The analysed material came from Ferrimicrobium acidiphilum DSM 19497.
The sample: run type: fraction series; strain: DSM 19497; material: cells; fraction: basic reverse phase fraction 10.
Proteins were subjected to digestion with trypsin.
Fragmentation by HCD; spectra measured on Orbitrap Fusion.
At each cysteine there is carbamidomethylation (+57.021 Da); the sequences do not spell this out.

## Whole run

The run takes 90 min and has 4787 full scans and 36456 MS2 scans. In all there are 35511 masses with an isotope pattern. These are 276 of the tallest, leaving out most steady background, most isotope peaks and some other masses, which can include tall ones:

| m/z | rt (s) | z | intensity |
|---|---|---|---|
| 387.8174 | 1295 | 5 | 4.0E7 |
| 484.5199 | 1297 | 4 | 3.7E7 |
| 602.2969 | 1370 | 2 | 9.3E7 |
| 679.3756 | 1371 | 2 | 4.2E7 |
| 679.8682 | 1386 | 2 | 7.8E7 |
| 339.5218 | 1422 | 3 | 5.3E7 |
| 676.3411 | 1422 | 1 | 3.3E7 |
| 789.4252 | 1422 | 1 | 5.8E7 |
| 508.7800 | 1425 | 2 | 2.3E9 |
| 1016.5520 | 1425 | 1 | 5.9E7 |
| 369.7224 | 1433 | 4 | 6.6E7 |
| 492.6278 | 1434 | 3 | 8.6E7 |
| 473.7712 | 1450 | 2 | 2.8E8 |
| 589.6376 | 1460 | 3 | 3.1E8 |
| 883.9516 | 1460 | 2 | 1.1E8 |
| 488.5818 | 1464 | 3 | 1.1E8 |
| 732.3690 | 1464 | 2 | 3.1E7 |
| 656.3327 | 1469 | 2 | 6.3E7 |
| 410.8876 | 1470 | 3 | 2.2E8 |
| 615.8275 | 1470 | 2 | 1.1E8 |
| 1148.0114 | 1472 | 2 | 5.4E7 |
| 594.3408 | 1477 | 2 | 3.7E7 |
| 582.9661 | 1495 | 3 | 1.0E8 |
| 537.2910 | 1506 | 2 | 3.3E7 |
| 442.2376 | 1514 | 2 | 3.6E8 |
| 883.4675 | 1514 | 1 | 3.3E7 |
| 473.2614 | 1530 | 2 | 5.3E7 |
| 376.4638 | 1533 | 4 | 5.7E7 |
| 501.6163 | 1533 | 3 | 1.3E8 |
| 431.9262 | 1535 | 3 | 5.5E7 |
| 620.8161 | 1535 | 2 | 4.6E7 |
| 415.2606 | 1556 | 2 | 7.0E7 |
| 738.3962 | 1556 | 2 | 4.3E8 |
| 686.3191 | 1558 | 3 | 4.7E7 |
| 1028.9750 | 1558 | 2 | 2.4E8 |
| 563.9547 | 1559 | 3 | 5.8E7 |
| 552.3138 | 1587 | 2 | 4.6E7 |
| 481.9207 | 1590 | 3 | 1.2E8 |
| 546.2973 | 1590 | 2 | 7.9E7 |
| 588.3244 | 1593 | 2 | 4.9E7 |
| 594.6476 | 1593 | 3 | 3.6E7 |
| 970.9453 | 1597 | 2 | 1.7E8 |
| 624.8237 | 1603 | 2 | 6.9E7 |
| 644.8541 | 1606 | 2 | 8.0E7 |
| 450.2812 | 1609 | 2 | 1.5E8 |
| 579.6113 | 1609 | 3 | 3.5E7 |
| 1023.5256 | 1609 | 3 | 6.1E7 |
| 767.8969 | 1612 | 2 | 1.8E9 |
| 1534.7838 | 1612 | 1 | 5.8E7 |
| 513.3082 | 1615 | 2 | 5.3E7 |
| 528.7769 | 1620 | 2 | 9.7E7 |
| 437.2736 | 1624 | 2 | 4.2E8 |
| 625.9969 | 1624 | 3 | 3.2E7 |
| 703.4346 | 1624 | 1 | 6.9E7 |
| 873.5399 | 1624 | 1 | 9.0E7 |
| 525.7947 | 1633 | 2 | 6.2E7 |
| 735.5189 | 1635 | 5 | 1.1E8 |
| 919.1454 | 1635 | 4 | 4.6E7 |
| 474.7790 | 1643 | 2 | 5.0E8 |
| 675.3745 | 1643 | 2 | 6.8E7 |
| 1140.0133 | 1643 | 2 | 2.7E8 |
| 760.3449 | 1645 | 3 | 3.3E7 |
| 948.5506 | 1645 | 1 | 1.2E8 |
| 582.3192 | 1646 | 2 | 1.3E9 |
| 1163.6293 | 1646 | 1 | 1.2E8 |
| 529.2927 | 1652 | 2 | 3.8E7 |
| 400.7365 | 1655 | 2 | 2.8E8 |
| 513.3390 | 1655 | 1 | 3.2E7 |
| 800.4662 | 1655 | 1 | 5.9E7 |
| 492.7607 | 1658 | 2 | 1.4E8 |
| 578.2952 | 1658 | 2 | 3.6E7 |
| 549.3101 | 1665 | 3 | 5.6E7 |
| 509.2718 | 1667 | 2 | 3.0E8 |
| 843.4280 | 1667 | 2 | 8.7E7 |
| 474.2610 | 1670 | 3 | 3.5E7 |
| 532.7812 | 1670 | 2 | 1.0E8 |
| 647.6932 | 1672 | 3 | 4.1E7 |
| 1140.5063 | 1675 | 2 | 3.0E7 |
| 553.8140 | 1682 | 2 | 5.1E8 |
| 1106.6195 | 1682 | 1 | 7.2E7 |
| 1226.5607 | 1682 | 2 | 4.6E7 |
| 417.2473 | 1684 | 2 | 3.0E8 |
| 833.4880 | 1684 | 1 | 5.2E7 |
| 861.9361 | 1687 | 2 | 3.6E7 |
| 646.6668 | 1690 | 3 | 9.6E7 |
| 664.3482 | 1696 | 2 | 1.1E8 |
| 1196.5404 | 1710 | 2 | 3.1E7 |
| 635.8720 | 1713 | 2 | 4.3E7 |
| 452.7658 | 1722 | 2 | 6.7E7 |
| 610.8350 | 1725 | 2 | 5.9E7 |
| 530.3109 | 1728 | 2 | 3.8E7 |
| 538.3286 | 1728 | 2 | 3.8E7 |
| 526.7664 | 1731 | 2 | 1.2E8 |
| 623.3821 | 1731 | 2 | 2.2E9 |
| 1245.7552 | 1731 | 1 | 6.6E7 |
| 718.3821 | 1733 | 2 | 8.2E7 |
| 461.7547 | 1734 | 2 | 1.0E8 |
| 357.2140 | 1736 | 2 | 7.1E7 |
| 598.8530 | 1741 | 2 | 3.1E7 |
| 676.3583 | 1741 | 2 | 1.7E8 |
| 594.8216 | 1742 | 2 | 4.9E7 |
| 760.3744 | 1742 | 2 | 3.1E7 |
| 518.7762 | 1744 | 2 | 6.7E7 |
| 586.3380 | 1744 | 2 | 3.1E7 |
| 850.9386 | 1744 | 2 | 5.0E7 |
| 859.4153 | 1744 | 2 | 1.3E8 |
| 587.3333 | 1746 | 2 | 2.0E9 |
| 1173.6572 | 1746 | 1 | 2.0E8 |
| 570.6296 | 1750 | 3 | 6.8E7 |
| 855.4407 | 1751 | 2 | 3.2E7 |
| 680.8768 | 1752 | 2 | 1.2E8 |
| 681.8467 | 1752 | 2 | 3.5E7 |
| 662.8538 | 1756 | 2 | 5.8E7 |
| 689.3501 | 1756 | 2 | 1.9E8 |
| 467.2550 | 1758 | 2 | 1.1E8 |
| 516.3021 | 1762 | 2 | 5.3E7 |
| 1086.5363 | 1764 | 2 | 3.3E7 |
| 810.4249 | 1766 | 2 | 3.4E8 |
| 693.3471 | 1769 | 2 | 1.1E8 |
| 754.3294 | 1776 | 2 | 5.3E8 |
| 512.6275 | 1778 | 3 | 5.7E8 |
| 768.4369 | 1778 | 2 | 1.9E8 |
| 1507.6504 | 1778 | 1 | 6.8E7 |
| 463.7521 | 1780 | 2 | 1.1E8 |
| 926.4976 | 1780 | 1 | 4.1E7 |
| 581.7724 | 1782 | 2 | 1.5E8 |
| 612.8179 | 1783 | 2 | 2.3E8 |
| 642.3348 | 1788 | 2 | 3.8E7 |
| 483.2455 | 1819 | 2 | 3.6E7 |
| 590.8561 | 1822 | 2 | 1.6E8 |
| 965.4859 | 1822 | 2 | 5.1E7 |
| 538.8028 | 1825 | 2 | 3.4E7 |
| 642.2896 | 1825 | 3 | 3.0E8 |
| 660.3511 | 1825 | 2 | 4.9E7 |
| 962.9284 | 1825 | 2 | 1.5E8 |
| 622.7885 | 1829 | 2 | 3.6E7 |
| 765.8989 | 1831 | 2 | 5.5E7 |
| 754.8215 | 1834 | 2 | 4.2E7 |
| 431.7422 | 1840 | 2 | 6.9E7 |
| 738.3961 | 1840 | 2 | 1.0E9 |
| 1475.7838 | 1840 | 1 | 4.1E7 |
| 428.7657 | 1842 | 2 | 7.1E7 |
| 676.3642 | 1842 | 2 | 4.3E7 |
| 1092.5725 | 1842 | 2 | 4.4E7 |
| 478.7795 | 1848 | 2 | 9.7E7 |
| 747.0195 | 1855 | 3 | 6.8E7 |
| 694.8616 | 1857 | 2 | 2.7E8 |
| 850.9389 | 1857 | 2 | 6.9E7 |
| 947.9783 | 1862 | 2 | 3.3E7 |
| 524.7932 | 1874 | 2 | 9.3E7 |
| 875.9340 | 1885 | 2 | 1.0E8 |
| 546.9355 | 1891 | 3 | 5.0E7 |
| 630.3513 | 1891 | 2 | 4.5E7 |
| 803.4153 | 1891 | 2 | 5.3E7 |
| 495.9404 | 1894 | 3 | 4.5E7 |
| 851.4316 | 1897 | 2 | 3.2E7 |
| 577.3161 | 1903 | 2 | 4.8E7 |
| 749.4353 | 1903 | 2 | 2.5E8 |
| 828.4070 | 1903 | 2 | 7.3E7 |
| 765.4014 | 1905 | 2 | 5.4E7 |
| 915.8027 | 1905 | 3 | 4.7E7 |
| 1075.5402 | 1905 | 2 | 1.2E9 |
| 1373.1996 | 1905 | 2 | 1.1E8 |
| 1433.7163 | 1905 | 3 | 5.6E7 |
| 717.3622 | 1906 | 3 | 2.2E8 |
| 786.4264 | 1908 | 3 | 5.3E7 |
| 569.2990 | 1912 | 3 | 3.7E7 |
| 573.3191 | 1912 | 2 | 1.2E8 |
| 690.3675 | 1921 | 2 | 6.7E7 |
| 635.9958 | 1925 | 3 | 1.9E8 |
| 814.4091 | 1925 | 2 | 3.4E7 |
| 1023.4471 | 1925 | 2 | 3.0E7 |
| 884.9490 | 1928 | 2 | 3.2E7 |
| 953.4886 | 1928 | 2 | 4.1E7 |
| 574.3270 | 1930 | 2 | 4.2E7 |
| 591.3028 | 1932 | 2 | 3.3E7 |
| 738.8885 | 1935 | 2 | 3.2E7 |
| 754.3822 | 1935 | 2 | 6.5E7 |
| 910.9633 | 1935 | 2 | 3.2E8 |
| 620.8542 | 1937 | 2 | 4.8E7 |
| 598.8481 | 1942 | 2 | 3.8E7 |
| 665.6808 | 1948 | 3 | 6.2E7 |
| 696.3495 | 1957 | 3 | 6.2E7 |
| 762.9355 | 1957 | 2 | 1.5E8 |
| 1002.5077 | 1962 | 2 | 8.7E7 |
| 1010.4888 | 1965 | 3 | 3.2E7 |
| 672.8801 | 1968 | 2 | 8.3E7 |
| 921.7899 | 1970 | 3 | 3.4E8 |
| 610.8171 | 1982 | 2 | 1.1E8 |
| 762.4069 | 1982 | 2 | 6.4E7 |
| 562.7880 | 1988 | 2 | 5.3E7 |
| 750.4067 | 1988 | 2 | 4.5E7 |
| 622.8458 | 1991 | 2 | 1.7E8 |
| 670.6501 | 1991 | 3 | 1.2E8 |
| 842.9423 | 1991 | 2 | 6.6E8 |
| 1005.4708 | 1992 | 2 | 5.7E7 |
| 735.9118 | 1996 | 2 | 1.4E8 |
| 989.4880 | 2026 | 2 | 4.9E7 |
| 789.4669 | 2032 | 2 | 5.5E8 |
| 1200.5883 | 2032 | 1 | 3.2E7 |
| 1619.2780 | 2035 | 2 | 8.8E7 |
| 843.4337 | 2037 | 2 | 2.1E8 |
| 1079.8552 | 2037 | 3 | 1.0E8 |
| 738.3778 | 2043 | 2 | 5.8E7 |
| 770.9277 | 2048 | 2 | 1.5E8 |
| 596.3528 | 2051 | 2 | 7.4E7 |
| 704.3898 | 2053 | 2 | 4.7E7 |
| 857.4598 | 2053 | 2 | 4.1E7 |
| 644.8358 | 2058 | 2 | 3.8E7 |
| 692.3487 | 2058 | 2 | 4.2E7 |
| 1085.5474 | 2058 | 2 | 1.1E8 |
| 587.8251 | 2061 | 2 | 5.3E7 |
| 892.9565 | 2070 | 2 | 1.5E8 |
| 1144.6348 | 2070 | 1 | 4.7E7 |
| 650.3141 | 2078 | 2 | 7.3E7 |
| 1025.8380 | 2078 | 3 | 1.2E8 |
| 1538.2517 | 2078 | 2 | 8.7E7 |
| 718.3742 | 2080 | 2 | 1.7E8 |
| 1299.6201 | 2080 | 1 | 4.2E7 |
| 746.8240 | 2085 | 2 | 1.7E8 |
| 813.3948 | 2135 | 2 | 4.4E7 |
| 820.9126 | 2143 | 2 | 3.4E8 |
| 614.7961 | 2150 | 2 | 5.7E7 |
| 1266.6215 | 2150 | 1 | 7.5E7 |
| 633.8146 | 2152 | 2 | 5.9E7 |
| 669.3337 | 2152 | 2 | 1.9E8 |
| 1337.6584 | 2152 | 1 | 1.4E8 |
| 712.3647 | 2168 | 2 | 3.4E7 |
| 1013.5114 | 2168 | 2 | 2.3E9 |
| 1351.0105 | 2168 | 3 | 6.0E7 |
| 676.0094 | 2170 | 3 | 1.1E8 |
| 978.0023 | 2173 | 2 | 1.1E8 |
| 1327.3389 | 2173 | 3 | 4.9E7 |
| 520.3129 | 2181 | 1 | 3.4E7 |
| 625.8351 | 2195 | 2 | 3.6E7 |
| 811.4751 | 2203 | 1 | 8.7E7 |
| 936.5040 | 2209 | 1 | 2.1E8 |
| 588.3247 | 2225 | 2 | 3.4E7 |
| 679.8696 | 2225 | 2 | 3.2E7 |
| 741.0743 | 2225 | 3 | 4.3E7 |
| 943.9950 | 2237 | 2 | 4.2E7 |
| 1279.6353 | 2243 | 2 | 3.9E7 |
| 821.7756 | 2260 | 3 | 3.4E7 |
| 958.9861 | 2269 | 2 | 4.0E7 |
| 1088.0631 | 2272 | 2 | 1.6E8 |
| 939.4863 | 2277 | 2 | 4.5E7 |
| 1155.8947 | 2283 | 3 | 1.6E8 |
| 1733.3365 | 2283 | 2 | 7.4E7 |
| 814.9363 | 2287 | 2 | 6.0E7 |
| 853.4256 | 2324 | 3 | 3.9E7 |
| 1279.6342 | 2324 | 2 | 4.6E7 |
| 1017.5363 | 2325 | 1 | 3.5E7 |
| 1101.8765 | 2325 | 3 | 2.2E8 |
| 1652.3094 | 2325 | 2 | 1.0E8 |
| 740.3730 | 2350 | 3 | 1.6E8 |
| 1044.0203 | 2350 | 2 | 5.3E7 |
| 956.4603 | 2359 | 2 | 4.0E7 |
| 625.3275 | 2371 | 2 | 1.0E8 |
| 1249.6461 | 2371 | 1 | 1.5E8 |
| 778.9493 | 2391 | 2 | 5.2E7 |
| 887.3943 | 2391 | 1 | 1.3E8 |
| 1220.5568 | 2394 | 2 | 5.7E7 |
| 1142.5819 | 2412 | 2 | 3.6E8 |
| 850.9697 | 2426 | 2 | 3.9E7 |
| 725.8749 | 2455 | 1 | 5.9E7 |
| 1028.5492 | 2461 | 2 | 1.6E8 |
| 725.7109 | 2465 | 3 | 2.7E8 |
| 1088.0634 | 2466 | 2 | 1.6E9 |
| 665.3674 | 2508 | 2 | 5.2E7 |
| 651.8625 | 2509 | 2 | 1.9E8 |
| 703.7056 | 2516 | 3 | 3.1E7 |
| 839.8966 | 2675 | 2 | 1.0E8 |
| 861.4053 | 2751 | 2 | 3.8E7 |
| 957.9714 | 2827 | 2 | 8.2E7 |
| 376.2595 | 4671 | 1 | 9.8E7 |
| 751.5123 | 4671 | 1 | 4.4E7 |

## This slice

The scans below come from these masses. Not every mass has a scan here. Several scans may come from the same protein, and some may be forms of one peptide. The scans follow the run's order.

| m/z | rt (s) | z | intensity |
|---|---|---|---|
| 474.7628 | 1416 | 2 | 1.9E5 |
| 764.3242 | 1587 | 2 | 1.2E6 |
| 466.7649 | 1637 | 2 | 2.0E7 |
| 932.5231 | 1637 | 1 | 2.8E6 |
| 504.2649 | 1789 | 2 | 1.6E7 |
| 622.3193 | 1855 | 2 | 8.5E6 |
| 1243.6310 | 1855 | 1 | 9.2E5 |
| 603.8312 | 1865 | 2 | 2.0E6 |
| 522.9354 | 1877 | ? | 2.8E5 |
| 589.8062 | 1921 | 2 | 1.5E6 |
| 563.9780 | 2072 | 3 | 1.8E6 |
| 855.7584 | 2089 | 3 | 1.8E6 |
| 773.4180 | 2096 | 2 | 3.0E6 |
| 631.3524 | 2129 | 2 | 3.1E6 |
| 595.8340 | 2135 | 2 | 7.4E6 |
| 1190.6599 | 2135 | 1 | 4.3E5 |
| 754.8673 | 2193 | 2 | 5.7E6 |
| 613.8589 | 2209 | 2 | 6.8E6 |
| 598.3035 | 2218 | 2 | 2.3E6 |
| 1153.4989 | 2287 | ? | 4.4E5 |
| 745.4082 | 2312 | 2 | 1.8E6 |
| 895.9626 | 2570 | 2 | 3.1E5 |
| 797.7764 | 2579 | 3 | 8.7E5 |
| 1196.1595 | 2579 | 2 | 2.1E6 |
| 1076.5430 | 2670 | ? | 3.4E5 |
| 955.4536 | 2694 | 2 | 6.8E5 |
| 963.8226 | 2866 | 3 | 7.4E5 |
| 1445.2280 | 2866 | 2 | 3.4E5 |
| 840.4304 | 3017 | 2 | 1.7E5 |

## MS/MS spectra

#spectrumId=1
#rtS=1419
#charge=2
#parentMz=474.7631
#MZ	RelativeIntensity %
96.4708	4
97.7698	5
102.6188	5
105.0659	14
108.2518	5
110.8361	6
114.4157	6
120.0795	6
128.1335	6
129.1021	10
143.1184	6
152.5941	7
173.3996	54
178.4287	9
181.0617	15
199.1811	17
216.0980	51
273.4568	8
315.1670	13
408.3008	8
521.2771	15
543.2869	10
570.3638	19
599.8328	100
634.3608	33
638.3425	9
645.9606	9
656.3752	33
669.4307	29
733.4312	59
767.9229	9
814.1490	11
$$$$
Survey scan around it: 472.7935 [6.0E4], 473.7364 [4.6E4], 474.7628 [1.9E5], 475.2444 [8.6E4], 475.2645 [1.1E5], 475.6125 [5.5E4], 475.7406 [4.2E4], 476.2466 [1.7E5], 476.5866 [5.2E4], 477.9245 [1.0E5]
ID: SQVLNLM(+15.99)K [good, 90%]
Assignments: y6 733.43, b2 216.10, y5 634.36, y6-CH4SO 669.43, y5-CH4SO 570.36, y4 521.28, b3 315.17, y1-H2O 129.10

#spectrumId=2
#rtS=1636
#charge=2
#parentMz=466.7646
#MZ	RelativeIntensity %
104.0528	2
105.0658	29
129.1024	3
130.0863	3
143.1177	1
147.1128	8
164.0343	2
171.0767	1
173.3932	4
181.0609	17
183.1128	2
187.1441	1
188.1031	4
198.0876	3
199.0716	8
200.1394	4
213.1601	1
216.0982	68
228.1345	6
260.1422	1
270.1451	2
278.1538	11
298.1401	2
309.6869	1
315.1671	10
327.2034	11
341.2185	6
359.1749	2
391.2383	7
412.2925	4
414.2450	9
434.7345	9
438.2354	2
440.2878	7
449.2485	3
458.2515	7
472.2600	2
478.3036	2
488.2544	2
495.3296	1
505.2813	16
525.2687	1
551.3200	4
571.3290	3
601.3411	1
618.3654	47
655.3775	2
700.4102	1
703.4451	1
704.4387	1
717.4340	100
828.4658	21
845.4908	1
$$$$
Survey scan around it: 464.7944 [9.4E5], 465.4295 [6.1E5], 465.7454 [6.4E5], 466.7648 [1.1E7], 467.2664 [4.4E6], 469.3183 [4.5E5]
Against scan 1, this peptide measures about 16.00 Da lighter. Shared peaks include that scan's b2 and b3. Shifted by that mass: that scan's y4 to 505.28, y5 to 618.37, y6 to 717.43.
ID: SQVLNLMK [firm, 99%]
Assignments: y6 717.43, b2 216.10, y5 618.37, y7-NH3 828.47, y4 505.28, internal-VLN 327.20, y2 278.15, b3 315.17, y1 147.11, b2-NH3 199.07, internal-VLNL 440.29, y3 391.24, parent-NH3(2+) 458.25, internal-QV 228.13, internal-QVL 341.22, a2 188.10, internal-QV-CO 200.14, b2-H2O 198.09, y1-H2O 129.10, y1-NH3 130.09, y4-NH3 488.25, b3-NH3 298.14, immonium M 104.05, internal-NLM 359.17, internal-LNLM 472.26, b6 655.38, b5-NH3 525.27, y6-NH3 700.41, y5(2+) 309.69, y7 845.49, internal-VL 213.16, y5-NH3 601.34, y2-H2O 260.14

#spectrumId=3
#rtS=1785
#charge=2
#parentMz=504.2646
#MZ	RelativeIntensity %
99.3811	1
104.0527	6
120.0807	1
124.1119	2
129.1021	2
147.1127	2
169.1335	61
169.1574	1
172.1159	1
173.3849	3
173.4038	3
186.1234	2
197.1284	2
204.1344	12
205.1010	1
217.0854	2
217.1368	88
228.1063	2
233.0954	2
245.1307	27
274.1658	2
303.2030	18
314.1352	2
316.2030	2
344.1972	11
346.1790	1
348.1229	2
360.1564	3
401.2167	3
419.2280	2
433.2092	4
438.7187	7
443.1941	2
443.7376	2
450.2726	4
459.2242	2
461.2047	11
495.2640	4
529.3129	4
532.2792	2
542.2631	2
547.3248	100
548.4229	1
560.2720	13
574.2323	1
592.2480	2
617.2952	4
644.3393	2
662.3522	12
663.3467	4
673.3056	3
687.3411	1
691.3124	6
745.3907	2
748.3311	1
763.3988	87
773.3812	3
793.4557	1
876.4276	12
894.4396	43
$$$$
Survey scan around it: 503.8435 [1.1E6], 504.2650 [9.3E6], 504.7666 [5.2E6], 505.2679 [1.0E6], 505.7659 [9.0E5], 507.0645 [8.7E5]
ID: IMTDPFVGK [firm, 99%]
Assignments: y5 547.32, a2 217.14, y7 763.40, y8 894.44, b2 245.13, y3 303.20, y8-H2O 876.43, y6 662.35, y2 204.13, internal-PFV 344.20, b4 461.20, y8-H2O(2+) 438.72, immonium M 104.05, parent-H2O(2+) 495.26, a4 433.21, y4 450.27, internal-DPF 360.16, internal-PFVG 401.22, y1-H2O 129.10, internal-DPFV 459.22, b4-H2O 443.19, y5(2+) 274.17, y7-H2O 745.39, internal-MT 233.10, y2-H2O 186.12, internal-TDP 314.14, y1 147.11, y6-H2O 644.34, internal-MTD 348.12, immonium F 120.08, b3 346.18, internal-MT-CO 205.10

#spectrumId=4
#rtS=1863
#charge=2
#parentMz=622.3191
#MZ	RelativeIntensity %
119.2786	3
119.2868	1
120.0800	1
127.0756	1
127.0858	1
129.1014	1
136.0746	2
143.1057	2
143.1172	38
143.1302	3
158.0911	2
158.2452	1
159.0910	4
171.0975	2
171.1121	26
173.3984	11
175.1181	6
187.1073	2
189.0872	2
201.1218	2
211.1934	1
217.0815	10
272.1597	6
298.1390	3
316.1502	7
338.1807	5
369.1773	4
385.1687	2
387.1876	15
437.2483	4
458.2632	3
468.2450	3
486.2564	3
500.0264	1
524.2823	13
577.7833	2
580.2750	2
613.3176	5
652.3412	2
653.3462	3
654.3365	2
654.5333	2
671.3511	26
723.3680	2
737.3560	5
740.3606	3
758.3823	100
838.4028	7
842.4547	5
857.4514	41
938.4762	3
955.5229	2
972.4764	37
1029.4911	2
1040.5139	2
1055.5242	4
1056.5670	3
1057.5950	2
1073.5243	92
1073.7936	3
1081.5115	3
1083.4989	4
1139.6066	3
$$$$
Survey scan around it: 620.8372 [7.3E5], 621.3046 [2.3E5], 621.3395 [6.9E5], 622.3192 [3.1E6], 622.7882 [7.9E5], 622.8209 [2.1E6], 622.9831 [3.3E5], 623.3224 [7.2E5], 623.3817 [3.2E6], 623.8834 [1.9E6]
ID: AVTDVSFSVYR [firm, 99%]
Assignments: y6 758.38, y9 1073.52, y7 857.45, a2 143.12, y8 972.48, y5 671.35, b2 171.11, b4 387.19, y4 524.28, internal-TD 217.08, internal-VTD 316.15, y1 175.12, b3 272.16, y2 338.18, parent-H2O(2+) 613.32, y9-H2O 1055.52, b4-H2O 369.18, y3 437.25, b5-H2O 468.25, y5-H2O 653.35, b5 486.26, a5 458.26, internal-VTD-H2O 298.14, y1-NH3 158.09, internal-VS 187.11, internal-TD-CO 189.09, immonium Y 136.07, internal-VT 201.12, immonium F 120.08

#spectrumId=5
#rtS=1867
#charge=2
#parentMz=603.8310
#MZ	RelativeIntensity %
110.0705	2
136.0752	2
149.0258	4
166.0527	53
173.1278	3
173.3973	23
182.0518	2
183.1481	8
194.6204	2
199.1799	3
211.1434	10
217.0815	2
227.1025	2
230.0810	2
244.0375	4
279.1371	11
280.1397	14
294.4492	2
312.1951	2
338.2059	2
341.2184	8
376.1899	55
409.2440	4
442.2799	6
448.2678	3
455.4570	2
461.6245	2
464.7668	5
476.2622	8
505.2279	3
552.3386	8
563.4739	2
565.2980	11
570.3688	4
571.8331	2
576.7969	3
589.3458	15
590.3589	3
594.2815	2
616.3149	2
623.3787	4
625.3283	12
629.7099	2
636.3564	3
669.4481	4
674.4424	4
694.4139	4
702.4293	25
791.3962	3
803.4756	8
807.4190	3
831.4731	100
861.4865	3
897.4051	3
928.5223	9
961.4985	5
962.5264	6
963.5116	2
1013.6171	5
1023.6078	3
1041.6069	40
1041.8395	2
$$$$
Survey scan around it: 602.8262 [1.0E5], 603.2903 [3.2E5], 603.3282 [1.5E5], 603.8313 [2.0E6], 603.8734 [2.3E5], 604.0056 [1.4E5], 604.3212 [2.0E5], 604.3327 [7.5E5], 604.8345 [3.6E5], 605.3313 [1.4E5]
ID: AAHPVLLEPIM(+15.99) [firm, 99%]
Assignments: b8 831.47, y3 376.19, y1 166.05, b10 1041.61, b7 702.43, b6 589.35, b3 280.14, y2 279.14, internal-PI 211.14, b9 928.52, internal-PVLLE 552.34, b5 476.26, internal-PI-CO 183.15, a8 803.48, b9(2+) 464.77, a10 1013.62, b10-H2O 1023.61, a5 448.27, y4 505.23, parent-CH4SO(2+) 571.83, internal-EP 227.10, immonium H 110.07

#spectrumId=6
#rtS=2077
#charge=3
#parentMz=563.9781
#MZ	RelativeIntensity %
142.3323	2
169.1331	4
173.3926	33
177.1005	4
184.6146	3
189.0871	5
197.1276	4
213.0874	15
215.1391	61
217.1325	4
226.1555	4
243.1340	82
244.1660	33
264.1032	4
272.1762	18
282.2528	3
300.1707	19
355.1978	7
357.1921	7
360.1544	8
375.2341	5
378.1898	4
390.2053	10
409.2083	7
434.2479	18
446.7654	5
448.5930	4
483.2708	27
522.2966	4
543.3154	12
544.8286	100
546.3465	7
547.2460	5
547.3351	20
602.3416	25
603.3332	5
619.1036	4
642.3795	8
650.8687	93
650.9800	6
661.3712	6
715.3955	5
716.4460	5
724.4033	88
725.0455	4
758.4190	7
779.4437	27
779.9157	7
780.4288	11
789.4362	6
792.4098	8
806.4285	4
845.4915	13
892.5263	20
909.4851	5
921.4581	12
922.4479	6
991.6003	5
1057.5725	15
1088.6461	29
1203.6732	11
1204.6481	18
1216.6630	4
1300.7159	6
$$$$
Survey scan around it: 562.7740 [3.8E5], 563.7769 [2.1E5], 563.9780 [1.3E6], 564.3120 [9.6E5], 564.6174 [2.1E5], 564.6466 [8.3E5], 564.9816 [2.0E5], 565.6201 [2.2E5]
ID: LEFPDPVIHVAVEPK [firm, 99%]
Assignments: y10(2+) 544.83, y12(2+) 650.87, y13(2+) 724.40, b2 243.13, a2 215.14, y2 244.17, y10 1088.65, y13(3+) 483.27, y7 779.44, y11(2+) 602.34, y8 892.53, y12(3+) 434.25, internal-PD 213.09, y5 543.32, y11 1203.67, b3 390.21, y6 642.38, internal-FPD 360.15, internal-PDPV 409.21, y3-H2O 355.20, y14-H2O(2+) 779.92, y12 1300.72, y13-H2O(2+) 715.40, y9 991.60, y8(2+) 446.77, internal-PV 197.13, internal-PV-CO 169.13, internal-PDPVI 522.30, y2-H2O 226.16

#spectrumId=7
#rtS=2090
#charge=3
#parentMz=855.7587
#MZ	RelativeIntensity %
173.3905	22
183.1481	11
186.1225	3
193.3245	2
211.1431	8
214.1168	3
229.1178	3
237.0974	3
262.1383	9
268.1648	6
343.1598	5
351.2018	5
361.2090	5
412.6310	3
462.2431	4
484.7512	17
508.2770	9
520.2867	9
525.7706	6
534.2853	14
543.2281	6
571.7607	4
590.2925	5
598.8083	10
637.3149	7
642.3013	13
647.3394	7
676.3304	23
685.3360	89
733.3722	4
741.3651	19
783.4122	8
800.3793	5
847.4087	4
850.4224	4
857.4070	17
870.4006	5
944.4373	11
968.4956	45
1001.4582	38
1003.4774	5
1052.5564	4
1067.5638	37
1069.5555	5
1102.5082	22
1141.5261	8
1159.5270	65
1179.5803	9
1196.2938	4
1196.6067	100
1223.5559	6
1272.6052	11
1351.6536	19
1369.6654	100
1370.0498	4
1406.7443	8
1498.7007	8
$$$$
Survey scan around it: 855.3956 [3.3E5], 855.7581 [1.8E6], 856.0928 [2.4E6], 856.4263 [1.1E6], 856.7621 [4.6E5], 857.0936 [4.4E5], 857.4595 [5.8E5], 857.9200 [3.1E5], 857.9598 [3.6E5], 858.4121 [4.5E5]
ID: GQYGHVVINVEPLGTGSGYEFVDK [firm, 99%]
Assignments: b11 1196.61, y13 1369.67, y13(2+) 685.34, y11 1159.53, b9 968.50, y9 1001.46, b10 1067.56, y13-H2O(2+) 676.33, y10 1102.51, y13-H2O 1351.65, b7 741.37, b9(2+) 484.75, y7 857.41, b10(2+) 534.29, b6 642.30, y12 1272.61, internal-PL-CO 183.15, y8 944.44, b11(2+) 598.81, y2 262.14, y4 508.28, b11-NH3 1179.58, internal-PL 211.14, y14 1498.70, b13 1406.74, y11-H2O 1141.53, y5 637.31, b12(2+) 647.34, b10-NH3(2+) 525.77, internal-PLG 268.16, b5 543.23, y3 361.21, y6 800.38, internal-NVE 343.16, b11-NH3(2+) 590.29, y11-NH3(2+) 571.76, y16-H2O(2+) 847.41, internal-VE 229.12, internal-NV 214.12, internal-NV-CO 186.12

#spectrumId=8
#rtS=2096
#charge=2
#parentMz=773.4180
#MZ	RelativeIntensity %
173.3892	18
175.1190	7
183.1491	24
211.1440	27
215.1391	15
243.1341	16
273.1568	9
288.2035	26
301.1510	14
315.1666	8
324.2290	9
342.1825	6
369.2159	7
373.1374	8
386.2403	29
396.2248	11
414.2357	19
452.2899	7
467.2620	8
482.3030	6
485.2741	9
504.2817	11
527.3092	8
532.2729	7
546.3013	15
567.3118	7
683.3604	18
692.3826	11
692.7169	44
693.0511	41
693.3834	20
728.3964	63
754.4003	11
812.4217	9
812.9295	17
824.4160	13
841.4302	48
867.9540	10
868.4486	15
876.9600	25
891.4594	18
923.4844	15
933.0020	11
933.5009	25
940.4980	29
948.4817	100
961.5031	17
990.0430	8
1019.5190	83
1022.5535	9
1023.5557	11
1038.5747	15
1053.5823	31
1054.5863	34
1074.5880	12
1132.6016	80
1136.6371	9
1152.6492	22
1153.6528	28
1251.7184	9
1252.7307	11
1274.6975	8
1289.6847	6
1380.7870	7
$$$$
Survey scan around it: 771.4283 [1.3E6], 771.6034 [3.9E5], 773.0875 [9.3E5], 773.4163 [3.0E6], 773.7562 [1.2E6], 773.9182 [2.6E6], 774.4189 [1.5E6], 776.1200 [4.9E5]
ID: LGSGVLAGYPVEDLR [firm, 99%]
Assignments: y8 948.48, y9 1019.52, y10 1132.60, y6 728.40, a5 386.24, y2 288.20, b5 414.24, y7 891.46, internal-GSGV 301.15, b5-H2O 396.22, b4 315.17, y4 532.27, y1 175.12

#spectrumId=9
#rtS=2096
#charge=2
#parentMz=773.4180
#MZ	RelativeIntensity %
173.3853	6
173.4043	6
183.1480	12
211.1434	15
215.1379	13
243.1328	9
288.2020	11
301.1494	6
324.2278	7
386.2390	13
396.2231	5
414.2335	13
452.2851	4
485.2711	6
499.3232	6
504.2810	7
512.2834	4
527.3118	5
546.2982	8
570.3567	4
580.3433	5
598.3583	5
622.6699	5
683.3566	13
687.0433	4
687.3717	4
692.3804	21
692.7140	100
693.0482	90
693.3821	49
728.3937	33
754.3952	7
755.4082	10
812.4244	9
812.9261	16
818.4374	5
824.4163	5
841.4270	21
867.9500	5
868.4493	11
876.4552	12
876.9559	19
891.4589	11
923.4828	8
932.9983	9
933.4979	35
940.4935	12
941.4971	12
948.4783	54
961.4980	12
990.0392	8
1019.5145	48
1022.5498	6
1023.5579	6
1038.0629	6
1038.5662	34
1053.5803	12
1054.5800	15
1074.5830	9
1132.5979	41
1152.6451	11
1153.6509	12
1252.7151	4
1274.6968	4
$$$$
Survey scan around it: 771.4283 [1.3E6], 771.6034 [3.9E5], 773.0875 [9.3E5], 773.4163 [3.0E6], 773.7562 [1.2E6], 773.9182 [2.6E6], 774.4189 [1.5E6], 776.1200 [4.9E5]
The same precursor as scan 8 and at about the same time. Shared peaks include scan 8's b5, y2, y6, y7, y8, y9 and y10.
ID: LGSGVLAGYPVEDLR [good, 90%]
Assignments: y8 948.48, y9 1019.51, y10 1132.60, y6 728.39, b5 414.23, a5 386.24, y7 891.46, y2 288.20, internal-GSGV 301.15, a6 499.32, b7-H2O 580.34, b5-H2O 396.22, b6 527.31, b9 818.44, b7 598.36, a7 570.36

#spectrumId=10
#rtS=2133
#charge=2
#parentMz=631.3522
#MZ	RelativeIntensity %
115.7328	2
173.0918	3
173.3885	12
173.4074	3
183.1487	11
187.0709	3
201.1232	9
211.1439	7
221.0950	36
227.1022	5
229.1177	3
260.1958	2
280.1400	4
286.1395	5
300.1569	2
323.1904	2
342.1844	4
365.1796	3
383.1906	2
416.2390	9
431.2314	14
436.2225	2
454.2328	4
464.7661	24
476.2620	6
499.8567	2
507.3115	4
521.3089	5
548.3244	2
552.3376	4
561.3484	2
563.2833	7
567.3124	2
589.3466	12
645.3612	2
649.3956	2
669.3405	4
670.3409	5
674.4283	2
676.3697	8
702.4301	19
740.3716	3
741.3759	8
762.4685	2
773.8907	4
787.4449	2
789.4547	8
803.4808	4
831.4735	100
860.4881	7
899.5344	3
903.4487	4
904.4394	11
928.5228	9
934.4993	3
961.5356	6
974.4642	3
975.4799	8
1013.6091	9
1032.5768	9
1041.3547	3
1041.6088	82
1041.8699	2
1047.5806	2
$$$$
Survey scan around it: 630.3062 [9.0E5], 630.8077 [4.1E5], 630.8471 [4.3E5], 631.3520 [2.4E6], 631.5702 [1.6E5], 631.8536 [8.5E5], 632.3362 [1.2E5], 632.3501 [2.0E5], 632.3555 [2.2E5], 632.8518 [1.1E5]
Compared with scan 5, the neutral mass is about 55.04 Da heavier. Recurring here: scan 5's b3, b5, b6, b7, b8, b9, b9(2+) and b10. Shifted by that mass: scan 5's y1 to 221.10 (y2 here), y3 to 431.23 (y4 here).
ID: AAHPVLLEPIMA [firm, 99%]
Assignments: b8 831.47, b10 1041.61, y2 221.10, b9(2+) 464.77, b7 702.43, y4 431.23, b6 589.35, internal-PI-CO 183.15, b8(2+) 416.24, b9 928.52, a10 1013.61, internal-PI 211.14, b5 476.26, internal-EP 227.10, b10(2+) 521.31, internal-PVLLE 552.34, b3 280.14, internal-PIM 342.18, a8 803.48, internal-PVLLEP 649.40, a6 561.35

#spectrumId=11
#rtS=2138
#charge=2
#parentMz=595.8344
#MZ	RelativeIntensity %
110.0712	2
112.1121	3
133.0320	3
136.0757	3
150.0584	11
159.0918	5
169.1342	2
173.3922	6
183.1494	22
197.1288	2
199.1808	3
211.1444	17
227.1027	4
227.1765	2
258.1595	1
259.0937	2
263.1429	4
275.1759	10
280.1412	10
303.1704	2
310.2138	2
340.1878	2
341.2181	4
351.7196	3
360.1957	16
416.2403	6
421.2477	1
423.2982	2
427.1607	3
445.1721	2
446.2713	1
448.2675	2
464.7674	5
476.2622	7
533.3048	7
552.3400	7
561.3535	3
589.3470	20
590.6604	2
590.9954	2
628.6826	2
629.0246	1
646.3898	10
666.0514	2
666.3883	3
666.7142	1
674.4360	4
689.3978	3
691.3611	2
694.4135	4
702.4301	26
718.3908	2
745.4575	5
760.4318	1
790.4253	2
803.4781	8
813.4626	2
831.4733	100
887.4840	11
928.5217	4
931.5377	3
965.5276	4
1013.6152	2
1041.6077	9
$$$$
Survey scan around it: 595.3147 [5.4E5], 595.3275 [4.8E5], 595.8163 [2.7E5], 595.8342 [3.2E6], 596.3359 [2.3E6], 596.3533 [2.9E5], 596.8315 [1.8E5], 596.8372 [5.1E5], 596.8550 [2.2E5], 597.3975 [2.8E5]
Relative to scan 5, the neutral mass is about 15.99 Da lighter. Shared peaks include that scan's b3, b5, b6, b7, b8, b9, b9(2+) and b10. Shifted by that mass: that scan's y1 to 150.06, y2 to 263.14, y3 to 360.20.
ID: AAHPVLLEPIM [firm, 99%]
Assignments: b8 831.47, b7 702.43, internal-PI-CO 183.15, b6 589.35, internal-PI 211.14, y3 360.20, y1 150.06, b3 280.14, b10 1041.61, a8 803.48, b5 476.26, internal-PVLLE 552.34, b8(2+) 416.24, b9(2+) 464.77, b9 928.52, y2 263.14, internal-EP 227.10, a7 674.44, b7(2+) 351.72, a6 561.35, internal-LL-CO 199.18, b8-H2O 813.46, internal-PVLL 423.30, a10 1013.62, internal-PVL 310.21, internal-LEP 340.19, immonium H 110.07, a5 448.27, internal-LL 227.18, internal-PV-CO 169.13, internal-PV 197.13

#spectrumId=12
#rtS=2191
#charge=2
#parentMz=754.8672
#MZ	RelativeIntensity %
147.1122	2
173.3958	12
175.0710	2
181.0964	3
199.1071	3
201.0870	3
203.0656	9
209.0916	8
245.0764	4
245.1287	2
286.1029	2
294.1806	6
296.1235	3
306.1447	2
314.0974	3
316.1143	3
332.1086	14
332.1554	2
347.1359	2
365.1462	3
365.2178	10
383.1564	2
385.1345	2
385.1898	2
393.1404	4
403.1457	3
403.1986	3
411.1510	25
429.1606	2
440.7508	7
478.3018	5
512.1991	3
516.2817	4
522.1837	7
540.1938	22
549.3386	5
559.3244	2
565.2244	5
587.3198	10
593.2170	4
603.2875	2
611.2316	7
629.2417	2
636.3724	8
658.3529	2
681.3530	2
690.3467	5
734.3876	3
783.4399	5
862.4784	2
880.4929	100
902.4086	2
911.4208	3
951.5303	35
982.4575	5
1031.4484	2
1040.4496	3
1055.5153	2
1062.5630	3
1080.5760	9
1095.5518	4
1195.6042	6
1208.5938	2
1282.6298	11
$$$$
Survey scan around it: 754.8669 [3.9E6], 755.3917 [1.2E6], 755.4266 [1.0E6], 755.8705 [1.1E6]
ID: EPSDEAPFSALAFK [firm, 99%]
Assignments: y8 880.49, y9 951.53, b4-H2O 411.15, b5-H2O 540.19, internal-SDE 332.11, y12 1282.63, internal-PFSALA 587.32, y3 365.22, y10 1080.58, internal-SD 203.07, y6 636.37, b2-H2O 209.09, b6-H2O 611.23, y8(2+) 440.75, y2 294.18, y11 1195.60, y7 783.44, y4 478.30, y13(2+) 690.35, y5 549.34, internal-PFSAL 516.28, internal-DE 245.08, a2 199.11, y10-H2O 1062.56, internal-SDE-H2O 314.10, internal-DEA 316.11, b3-H2O 296.12, internal-SDEA 403.15, internal-APFS 403.20, internal-EA 201.09, y8-H2O 862.48, b6 629.24, y1 147.11, internal-FSA 306.14, internal-SD-CO 175.07, b4 429.16, internal-PF 245.13

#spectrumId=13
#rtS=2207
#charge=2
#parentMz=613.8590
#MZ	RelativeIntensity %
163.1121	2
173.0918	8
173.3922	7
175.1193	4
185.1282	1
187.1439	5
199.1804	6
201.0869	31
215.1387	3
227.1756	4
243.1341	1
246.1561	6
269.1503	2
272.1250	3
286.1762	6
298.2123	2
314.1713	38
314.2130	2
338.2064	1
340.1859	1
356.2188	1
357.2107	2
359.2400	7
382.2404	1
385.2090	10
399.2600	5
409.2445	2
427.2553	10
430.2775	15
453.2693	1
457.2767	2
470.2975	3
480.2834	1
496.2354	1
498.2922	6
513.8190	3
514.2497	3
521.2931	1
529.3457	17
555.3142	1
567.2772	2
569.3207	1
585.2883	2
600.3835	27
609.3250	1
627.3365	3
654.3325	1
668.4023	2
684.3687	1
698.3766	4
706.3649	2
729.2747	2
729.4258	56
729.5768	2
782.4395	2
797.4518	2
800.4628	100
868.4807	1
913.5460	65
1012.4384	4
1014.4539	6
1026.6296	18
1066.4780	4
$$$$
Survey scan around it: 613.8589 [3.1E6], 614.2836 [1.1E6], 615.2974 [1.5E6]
ID: AQ(+0.98)ILAEAVALAR [firm, 99%]
Assignments: y8 800.46, y9 913.55, y7 729.43, b3 314.17, b2 201.09, y6 600.38, y10 1026.63, y5 529.35, y4 430.28, internal-LAEA 385.21, b4 427.26, a2 173.09, y3 359.24, b5 498.29, internal-IL-CO 199.18, y2 246.16, a3 286.18, a4 399.26, internal-IL 227.18, b7 698.38, y1 175.12, internal-AEA 272.13, b6 627.34, a5 470.30, y10(2+) 513.82, internal-Q(+0.98)I-CO 215.14, b4-H2O 409.24, internal-ILA 298.21, y9(2+) 457.28, internal-Q(+0.98)I 243.13, internal-Q(+0.98)IL 356.22, internal-LA 185.13, b9 868.48, b6-H2O 609.33, b5-H2O 480.28

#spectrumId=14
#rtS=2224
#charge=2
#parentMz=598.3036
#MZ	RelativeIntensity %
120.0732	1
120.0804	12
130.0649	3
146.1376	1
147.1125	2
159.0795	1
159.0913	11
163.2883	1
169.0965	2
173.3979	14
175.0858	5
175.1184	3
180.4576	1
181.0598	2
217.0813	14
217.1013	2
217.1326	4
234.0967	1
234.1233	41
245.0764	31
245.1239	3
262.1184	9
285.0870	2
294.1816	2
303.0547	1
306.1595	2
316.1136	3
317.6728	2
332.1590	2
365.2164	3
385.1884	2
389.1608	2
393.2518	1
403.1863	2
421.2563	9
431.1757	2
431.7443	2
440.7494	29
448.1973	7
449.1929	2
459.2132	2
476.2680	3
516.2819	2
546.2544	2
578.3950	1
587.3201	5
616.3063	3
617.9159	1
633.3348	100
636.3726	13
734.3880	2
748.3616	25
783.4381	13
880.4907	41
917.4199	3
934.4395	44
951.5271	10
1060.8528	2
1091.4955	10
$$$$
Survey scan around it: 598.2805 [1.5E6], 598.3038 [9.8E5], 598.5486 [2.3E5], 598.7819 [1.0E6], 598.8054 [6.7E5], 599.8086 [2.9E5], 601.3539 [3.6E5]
Against scan 12, the neutral mass is about 313.13 Da lighter. Shared peaks include that scan's y1, y2, y3, y6, y7, y8, y8(2+) and y9. Shifted by that mass: scan 12's b6 to 316.11 (b3 here).
ID: DEAPFSALAFK [firm, 99%]
Assignments: y8 880.49, b2 245.08, y8(2+) 440.75, a2 217.08, y6 636.37, y7 783.44, immonium F 120.08, y9 951.53, internal-PFSALA 587.32, b3 316.11, y9(2+) 476.27, y3 365.22, internal-PFSAL 516.28, internal-PFS 332.16, y1 147.11, y2 294.18, y8-H2O(2+) 431.74

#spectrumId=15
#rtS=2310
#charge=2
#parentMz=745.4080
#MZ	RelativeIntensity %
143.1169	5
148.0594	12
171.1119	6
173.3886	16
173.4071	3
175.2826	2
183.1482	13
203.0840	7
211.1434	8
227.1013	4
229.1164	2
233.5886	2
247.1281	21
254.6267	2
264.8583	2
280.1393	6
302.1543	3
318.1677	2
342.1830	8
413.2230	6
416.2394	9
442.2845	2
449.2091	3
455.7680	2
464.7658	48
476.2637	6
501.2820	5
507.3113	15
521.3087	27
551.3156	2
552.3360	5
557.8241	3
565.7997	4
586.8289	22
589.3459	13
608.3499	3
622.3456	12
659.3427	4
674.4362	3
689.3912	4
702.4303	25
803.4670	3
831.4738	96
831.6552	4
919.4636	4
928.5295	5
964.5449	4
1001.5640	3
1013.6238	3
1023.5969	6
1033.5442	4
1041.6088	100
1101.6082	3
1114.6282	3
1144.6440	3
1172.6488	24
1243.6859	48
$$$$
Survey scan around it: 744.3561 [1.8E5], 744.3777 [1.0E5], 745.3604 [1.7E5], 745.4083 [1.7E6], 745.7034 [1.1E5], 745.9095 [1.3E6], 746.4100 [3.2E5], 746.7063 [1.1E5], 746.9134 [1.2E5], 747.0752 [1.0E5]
Relative to scan 10, this peptide measures about 228.11 Da heavier. Recurring here: that scan's b6, b7, b8, b8(2+), b9, b9(2+), b10 and b10(2+). Shifted by that mass: that scan's y2 to 449.21 (y4 here), y4 to 659.34 (y6 here).
ID: AAHPVLLEPIMAVE [firm, 99%]
Assignments: b10 1041.61, b8 831.47, b9(2+) 464.77, b12 1243.69, b10(2+) 521.31, b7 702.43, b11 1172.65, b11(2+) 586.83, y2 247.13, b6 589.35, internal-PI-CO 183.15, y1 148.06, b12(2+) 622.35, b8(2+) 416.24, internal-PIM 342.18, internal-PI 211.14, internal-MA 203.08, b3 280.14, internal-PIMA 413.22, b5 476.26, internal-AV 171.11, b10-H2O 1023.60, internal-AV-CO 143.12, b9 928.53, internal-PVLLE 552.34, y6 659.34, internal-EP 227.10, internal-MAV 302.15, a7 674.44, y4 449.21, y2-H2O 229.12, y3 318.17

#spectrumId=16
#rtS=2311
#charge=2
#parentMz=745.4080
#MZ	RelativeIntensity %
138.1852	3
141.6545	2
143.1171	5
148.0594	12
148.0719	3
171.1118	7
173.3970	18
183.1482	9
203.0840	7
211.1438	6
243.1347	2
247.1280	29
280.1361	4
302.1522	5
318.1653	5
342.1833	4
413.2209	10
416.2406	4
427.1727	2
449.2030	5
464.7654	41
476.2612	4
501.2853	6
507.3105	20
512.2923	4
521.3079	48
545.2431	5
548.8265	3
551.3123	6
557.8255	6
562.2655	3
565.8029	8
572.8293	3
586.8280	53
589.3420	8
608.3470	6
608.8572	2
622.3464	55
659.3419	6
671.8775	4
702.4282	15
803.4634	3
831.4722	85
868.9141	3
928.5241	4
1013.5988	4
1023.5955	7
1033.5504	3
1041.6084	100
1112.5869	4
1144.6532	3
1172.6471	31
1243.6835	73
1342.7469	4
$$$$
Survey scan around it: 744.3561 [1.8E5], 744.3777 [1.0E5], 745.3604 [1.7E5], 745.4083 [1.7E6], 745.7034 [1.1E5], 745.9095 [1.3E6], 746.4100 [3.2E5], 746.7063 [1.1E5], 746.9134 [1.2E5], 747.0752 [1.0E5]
The same precursor as scan 15 and at about the same time. The peaks in common include that scan's b11(2+), b12, b12(2+), y1, y2, y3, y4 and y6.
ID: AAHPVLLEPIMAVE [firm, 99%]
Assignments: b10 1041.61, b8 831.47, b12 1243.68, b12(2+) 622.35, b11(2+) 586.83, b10(2+) 521.31, b9(2+) 464.77, b11 1172.65, y2 247.13, b7 702.43, y1 148.06, internal-PIMA 413.22, internal-PI-CO 183.15, b6 589.34, internal-AV 171.11, internal-MA 203.08, b10-H2O 1023.60, y6 659.34, internal-PI 211.14, y4 449.20, internal-AV-CO 143.12, y3 318.17, internal-MAV 302.15, b8(2+) 416.24, b13(2+) 671.88, internal-PIM 342.18, b5 476.26, internal-PIMAV 512.29, b9 928.52, b3 280.14, b13 1342.75, a11 1144.65, internal-LE 243.13

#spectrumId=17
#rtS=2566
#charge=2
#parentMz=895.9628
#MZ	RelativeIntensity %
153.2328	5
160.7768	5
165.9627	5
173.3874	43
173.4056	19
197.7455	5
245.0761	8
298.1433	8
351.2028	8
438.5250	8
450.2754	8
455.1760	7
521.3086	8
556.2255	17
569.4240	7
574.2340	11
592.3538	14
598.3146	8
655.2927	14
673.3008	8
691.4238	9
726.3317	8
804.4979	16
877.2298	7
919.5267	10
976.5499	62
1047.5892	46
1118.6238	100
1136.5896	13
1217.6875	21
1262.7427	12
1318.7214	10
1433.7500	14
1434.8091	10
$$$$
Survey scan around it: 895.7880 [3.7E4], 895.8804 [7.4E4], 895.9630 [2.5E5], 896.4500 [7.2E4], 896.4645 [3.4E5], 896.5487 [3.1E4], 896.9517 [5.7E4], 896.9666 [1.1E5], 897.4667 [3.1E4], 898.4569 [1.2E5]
ID: EDIDTVAAGDIVAAVGFK [firm, 99%]
Assignments: y12 1118.62, y10 976.55, y11 1047.59, y13 1217.69, b5-H2O 556.23, y8 804.50, b6-H2O 655.29, y15 1433.75, y6 592.35, b5 574.23, y9 919.53, y14 1318.72, y7 691.42, b7-H2O 726.33, b6 673.30, b2 245.08, y4 450.28, y5 521.31, y3 351.20, b4-H2O 455.18

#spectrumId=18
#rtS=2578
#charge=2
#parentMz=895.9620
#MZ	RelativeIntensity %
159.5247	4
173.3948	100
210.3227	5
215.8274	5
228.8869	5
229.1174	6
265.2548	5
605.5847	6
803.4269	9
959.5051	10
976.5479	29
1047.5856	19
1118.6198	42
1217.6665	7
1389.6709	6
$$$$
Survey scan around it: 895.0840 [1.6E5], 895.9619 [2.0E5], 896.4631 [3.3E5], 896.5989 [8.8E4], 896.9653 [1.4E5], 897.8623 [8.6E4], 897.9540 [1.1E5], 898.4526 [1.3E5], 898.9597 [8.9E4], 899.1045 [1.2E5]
Same precursor as scan 17 and at about the same time. Shared peaks include that scan's y10, y11, y12 and y13.
ID: EDIDTVAAGDIVAAVGFK [tentative, 60%]
Assignments: y12 1118.62, y10 976.55, y11 1047.59, y10-NH3 959.51, y13 1217.67, internal-DI 229.12

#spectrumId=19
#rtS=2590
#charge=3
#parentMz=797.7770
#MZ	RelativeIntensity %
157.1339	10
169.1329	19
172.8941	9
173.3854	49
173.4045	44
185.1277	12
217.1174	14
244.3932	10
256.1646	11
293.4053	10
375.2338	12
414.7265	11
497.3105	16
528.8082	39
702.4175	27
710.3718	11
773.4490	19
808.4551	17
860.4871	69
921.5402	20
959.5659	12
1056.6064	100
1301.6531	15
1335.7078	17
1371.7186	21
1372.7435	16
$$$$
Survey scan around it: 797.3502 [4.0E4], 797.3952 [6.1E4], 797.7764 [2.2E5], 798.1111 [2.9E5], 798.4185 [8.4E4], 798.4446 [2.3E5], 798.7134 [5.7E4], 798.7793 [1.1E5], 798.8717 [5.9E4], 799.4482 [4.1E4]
ID: ALALQPDVIVADEPVSALDVSIR [firm, 99%]
Assignments: y10 1056.61, y8 860.49, y10(2+) 528.81, y6 702.42, y13 1371.72, b9 921.54, y7 773.45, b13 1335.71, b8 808.46, b5 497.31, y3 375.23, b2 185.13, y9 959.57, b3 256.16, a2 157.13

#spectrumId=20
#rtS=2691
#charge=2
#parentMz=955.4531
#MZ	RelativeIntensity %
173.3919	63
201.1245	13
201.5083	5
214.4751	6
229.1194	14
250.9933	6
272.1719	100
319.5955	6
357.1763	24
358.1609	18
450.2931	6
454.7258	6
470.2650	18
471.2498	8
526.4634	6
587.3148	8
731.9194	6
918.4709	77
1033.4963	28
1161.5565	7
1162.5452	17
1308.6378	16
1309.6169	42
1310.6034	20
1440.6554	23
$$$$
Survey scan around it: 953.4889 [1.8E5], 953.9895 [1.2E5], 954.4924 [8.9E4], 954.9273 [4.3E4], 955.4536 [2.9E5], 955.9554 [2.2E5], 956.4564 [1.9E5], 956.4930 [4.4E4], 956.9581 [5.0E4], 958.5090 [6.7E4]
ID: DLQLMFQ(+0.98)DPYASLDPR [firm, 98%]
Assignments: y2 272.17, y8 918.47, y11 1309.62, y9 1033.50, b3 357.18, y12 1440.66, b4 470.27, y10 1162.55, b2 229.12, a2 201.12, y5 587.31

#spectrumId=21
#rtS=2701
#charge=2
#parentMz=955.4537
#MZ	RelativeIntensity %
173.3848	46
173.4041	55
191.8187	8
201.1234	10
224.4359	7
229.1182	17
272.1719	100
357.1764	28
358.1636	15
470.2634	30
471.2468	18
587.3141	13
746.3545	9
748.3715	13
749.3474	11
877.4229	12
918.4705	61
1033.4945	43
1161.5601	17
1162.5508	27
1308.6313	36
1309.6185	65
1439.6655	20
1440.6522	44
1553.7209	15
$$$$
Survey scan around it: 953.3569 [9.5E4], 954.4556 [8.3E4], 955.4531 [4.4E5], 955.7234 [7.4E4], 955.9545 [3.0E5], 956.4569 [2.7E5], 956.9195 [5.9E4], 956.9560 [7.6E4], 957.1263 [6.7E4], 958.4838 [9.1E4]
The same precursor as scan 20 and at about the same time. Recurring here: that scan's b4, y2, y5, y8, y9, y10, y11 and y12.
ID: DLQLMFQ(+0.98)DPYASLDPR [good, 90%] / DLQ(+0.98)LMFQDPYASLDPR [speculative, 5%]
Same sequence; the site is what is uncertain.
Assignments (top candidate): y2 272.17, y11 1309.62, y8 918.47, y12 1440.65, y9 1033.49, b4 470.26, b3 357.18, y10 1162.55, b2 229.12, y13 1553.72, b6 748.37, y5 587.31, b7 877.42, a2 201.12

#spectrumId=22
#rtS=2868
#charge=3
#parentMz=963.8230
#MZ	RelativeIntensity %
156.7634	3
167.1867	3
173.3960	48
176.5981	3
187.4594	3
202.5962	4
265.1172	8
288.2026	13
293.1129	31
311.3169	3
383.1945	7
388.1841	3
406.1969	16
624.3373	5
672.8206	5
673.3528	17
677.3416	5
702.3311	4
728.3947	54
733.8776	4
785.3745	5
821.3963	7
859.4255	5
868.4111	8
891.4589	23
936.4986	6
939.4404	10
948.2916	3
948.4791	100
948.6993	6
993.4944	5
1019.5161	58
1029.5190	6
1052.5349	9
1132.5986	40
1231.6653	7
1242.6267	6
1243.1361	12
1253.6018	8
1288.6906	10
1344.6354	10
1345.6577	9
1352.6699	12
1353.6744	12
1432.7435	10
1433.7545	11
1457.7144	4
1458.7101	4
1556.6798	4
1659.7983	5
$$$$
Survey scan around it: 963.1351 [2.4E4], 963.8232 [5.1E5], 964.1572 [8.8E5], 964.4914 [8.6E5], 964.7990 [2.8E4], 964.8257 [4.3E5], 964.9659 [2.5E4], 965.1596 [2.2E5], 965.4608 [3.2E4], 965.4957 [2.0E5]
Relative to scan 8, this peptide measures about 1343.63 Da heavier. The peaks in common include that scan's y2, y6, y7, y8, y9 and y10.
ID: EYIPAVDAGIQ(+0.98)DALGSGVLAGYPVEDLR [good, 95%]
Assignments: y8 948.48, y9 1019.52, y6 728.39, y10 1132.60, b2 293.11, y7 891.46, b6 673.35, b3 406.20, y2 288.20, y25(2+) 13C 1243.14, y14 13C 1433.75, y14 1432.74, y12 1288.69, b13 1344.64, a2 265.12, internal-PAVD 383.19, y11 1231.67, b10 1029.52, y25(2+) 1242.63, b8 859.43, b14 13C 1458.71, b14 1457.71, b3-H2O 388.18

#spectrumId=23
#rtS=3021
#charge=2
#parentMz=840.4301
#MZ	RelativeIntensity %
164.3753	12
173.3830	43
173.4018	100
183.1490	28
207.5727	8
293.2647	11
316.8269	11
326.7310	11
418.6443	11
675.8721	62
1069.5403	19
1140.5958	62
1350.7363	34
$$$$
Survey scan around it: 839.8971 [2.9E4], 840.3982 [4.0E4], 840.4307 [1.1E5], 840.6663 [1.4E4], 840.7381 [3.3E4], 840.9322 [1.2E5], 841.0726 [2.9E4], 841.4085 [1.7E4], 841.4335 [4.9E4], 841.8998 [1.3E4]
ID: DDVPIAEDLFYALAK [tentative, 60%]
Assignments: y12(2+) 675.87, y10 1140.60, y12 1350.74, y9 1069.54

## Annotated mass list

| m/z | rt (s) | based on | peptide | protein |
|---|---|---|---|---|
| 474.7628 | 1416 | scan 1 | SQVLNLM(+15.99)K | gsiA2 |
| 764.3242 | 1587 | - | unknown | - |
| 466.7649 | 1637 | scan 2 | SQVLNLMK | gsiA2 |
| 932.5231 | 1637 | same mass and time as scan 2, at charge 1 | SQVLNLMK | gsiA2 |
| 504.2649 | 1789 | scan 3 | IMTDPFVGK | fusA2 |
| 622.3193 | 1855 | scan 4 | AVTDVSFSVYR | gsiA2 |
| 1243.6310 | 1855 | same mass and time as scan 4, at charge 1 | AVTDVSFSVYR | gsiA2 |
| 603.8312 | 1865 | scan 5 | AAHPVLLEPIM(+15.99) | fusA2 |
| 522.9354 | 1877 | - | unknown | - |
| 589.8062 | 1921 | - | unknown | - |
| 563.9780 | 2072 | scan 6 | LEFPDPVIHVAVEPK | fusA2 |
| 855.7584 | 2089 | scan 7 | GQYGHVVINVEPLGTGSGYEFVDK | fusA2 |
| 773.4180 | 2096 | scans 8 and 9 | LGSGVLAGYPVEDLR | fusA2 |
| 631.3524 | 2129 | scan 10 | AAHPVLLEPIMA | fusA2 |
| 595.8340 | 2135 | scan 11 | AAHPVLLEPIM | fusA2 |
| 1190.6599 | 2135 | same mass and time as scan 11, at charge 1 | AAHPVLLEPIM | fusA2 |
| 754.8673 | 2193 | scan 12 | EPSDEAPFSALAFK | fusA2 |
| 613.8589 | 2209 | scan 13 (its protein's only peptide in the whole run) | AQ(+0.98)ILAEAVALAR | pepA (rests on one peptide) |
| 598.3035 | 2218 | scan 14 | DEAPFSALAFK | fusA2 |
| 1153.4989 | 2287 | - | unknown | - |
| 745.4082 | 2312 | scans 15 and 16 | AAHPVLLEPIMAVE | fusA2 |
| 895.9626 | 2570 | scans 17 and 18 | EDIDTVAAGDIVAAVGFK | fusA2 |
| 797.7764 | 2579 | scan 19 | ALALQPDVIVADEPVSALDVSIR | gsiA2 |
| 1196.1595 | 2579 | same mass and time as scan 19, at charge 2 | ALALQPDVIVADEPVSALDVSIR | gsiA2 |
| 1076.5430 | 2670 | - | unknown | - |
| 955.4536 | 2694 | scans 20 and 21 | DLQLMFQ(+0.98)DPYASLDPR | gsiA2 |
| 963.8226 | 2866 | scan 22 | EYIPAVDAGIQ(+0.98)DALGSGVLAGYPVEDLR | fusA2 |
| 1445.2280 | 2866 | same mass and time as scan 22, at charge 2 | EYIPAVDAGIQ(+0.98)DALGSGVLAGYPVEDLR | fusA2 |
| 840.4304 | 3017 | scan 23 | DDVPIAEDLFYALAK (uncertain) | ybeY, if the peptide is right |

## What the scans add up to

- Scans 1, 2, 4, 19, 20 and 21: 4 peptides of Glutathione import ATP-binding protein GsiA (gsiA2, A0A0D8FYC1). These scans cover residues 373-383, 436-451 and 511-541 of its 679 residues.
- Scans 3, 5, 6, 7, 8, 9, 10, 11, 12, 14, 15, 16, 17 and 22: 11 peptides of Elongation factor G (fusA2, A0A0D8FXL9). These scans cover residues 303-325, 365-382, 402-416, 506-529, 538-565 and 597-610 of its 695 residues. Scan 18 may belong here too.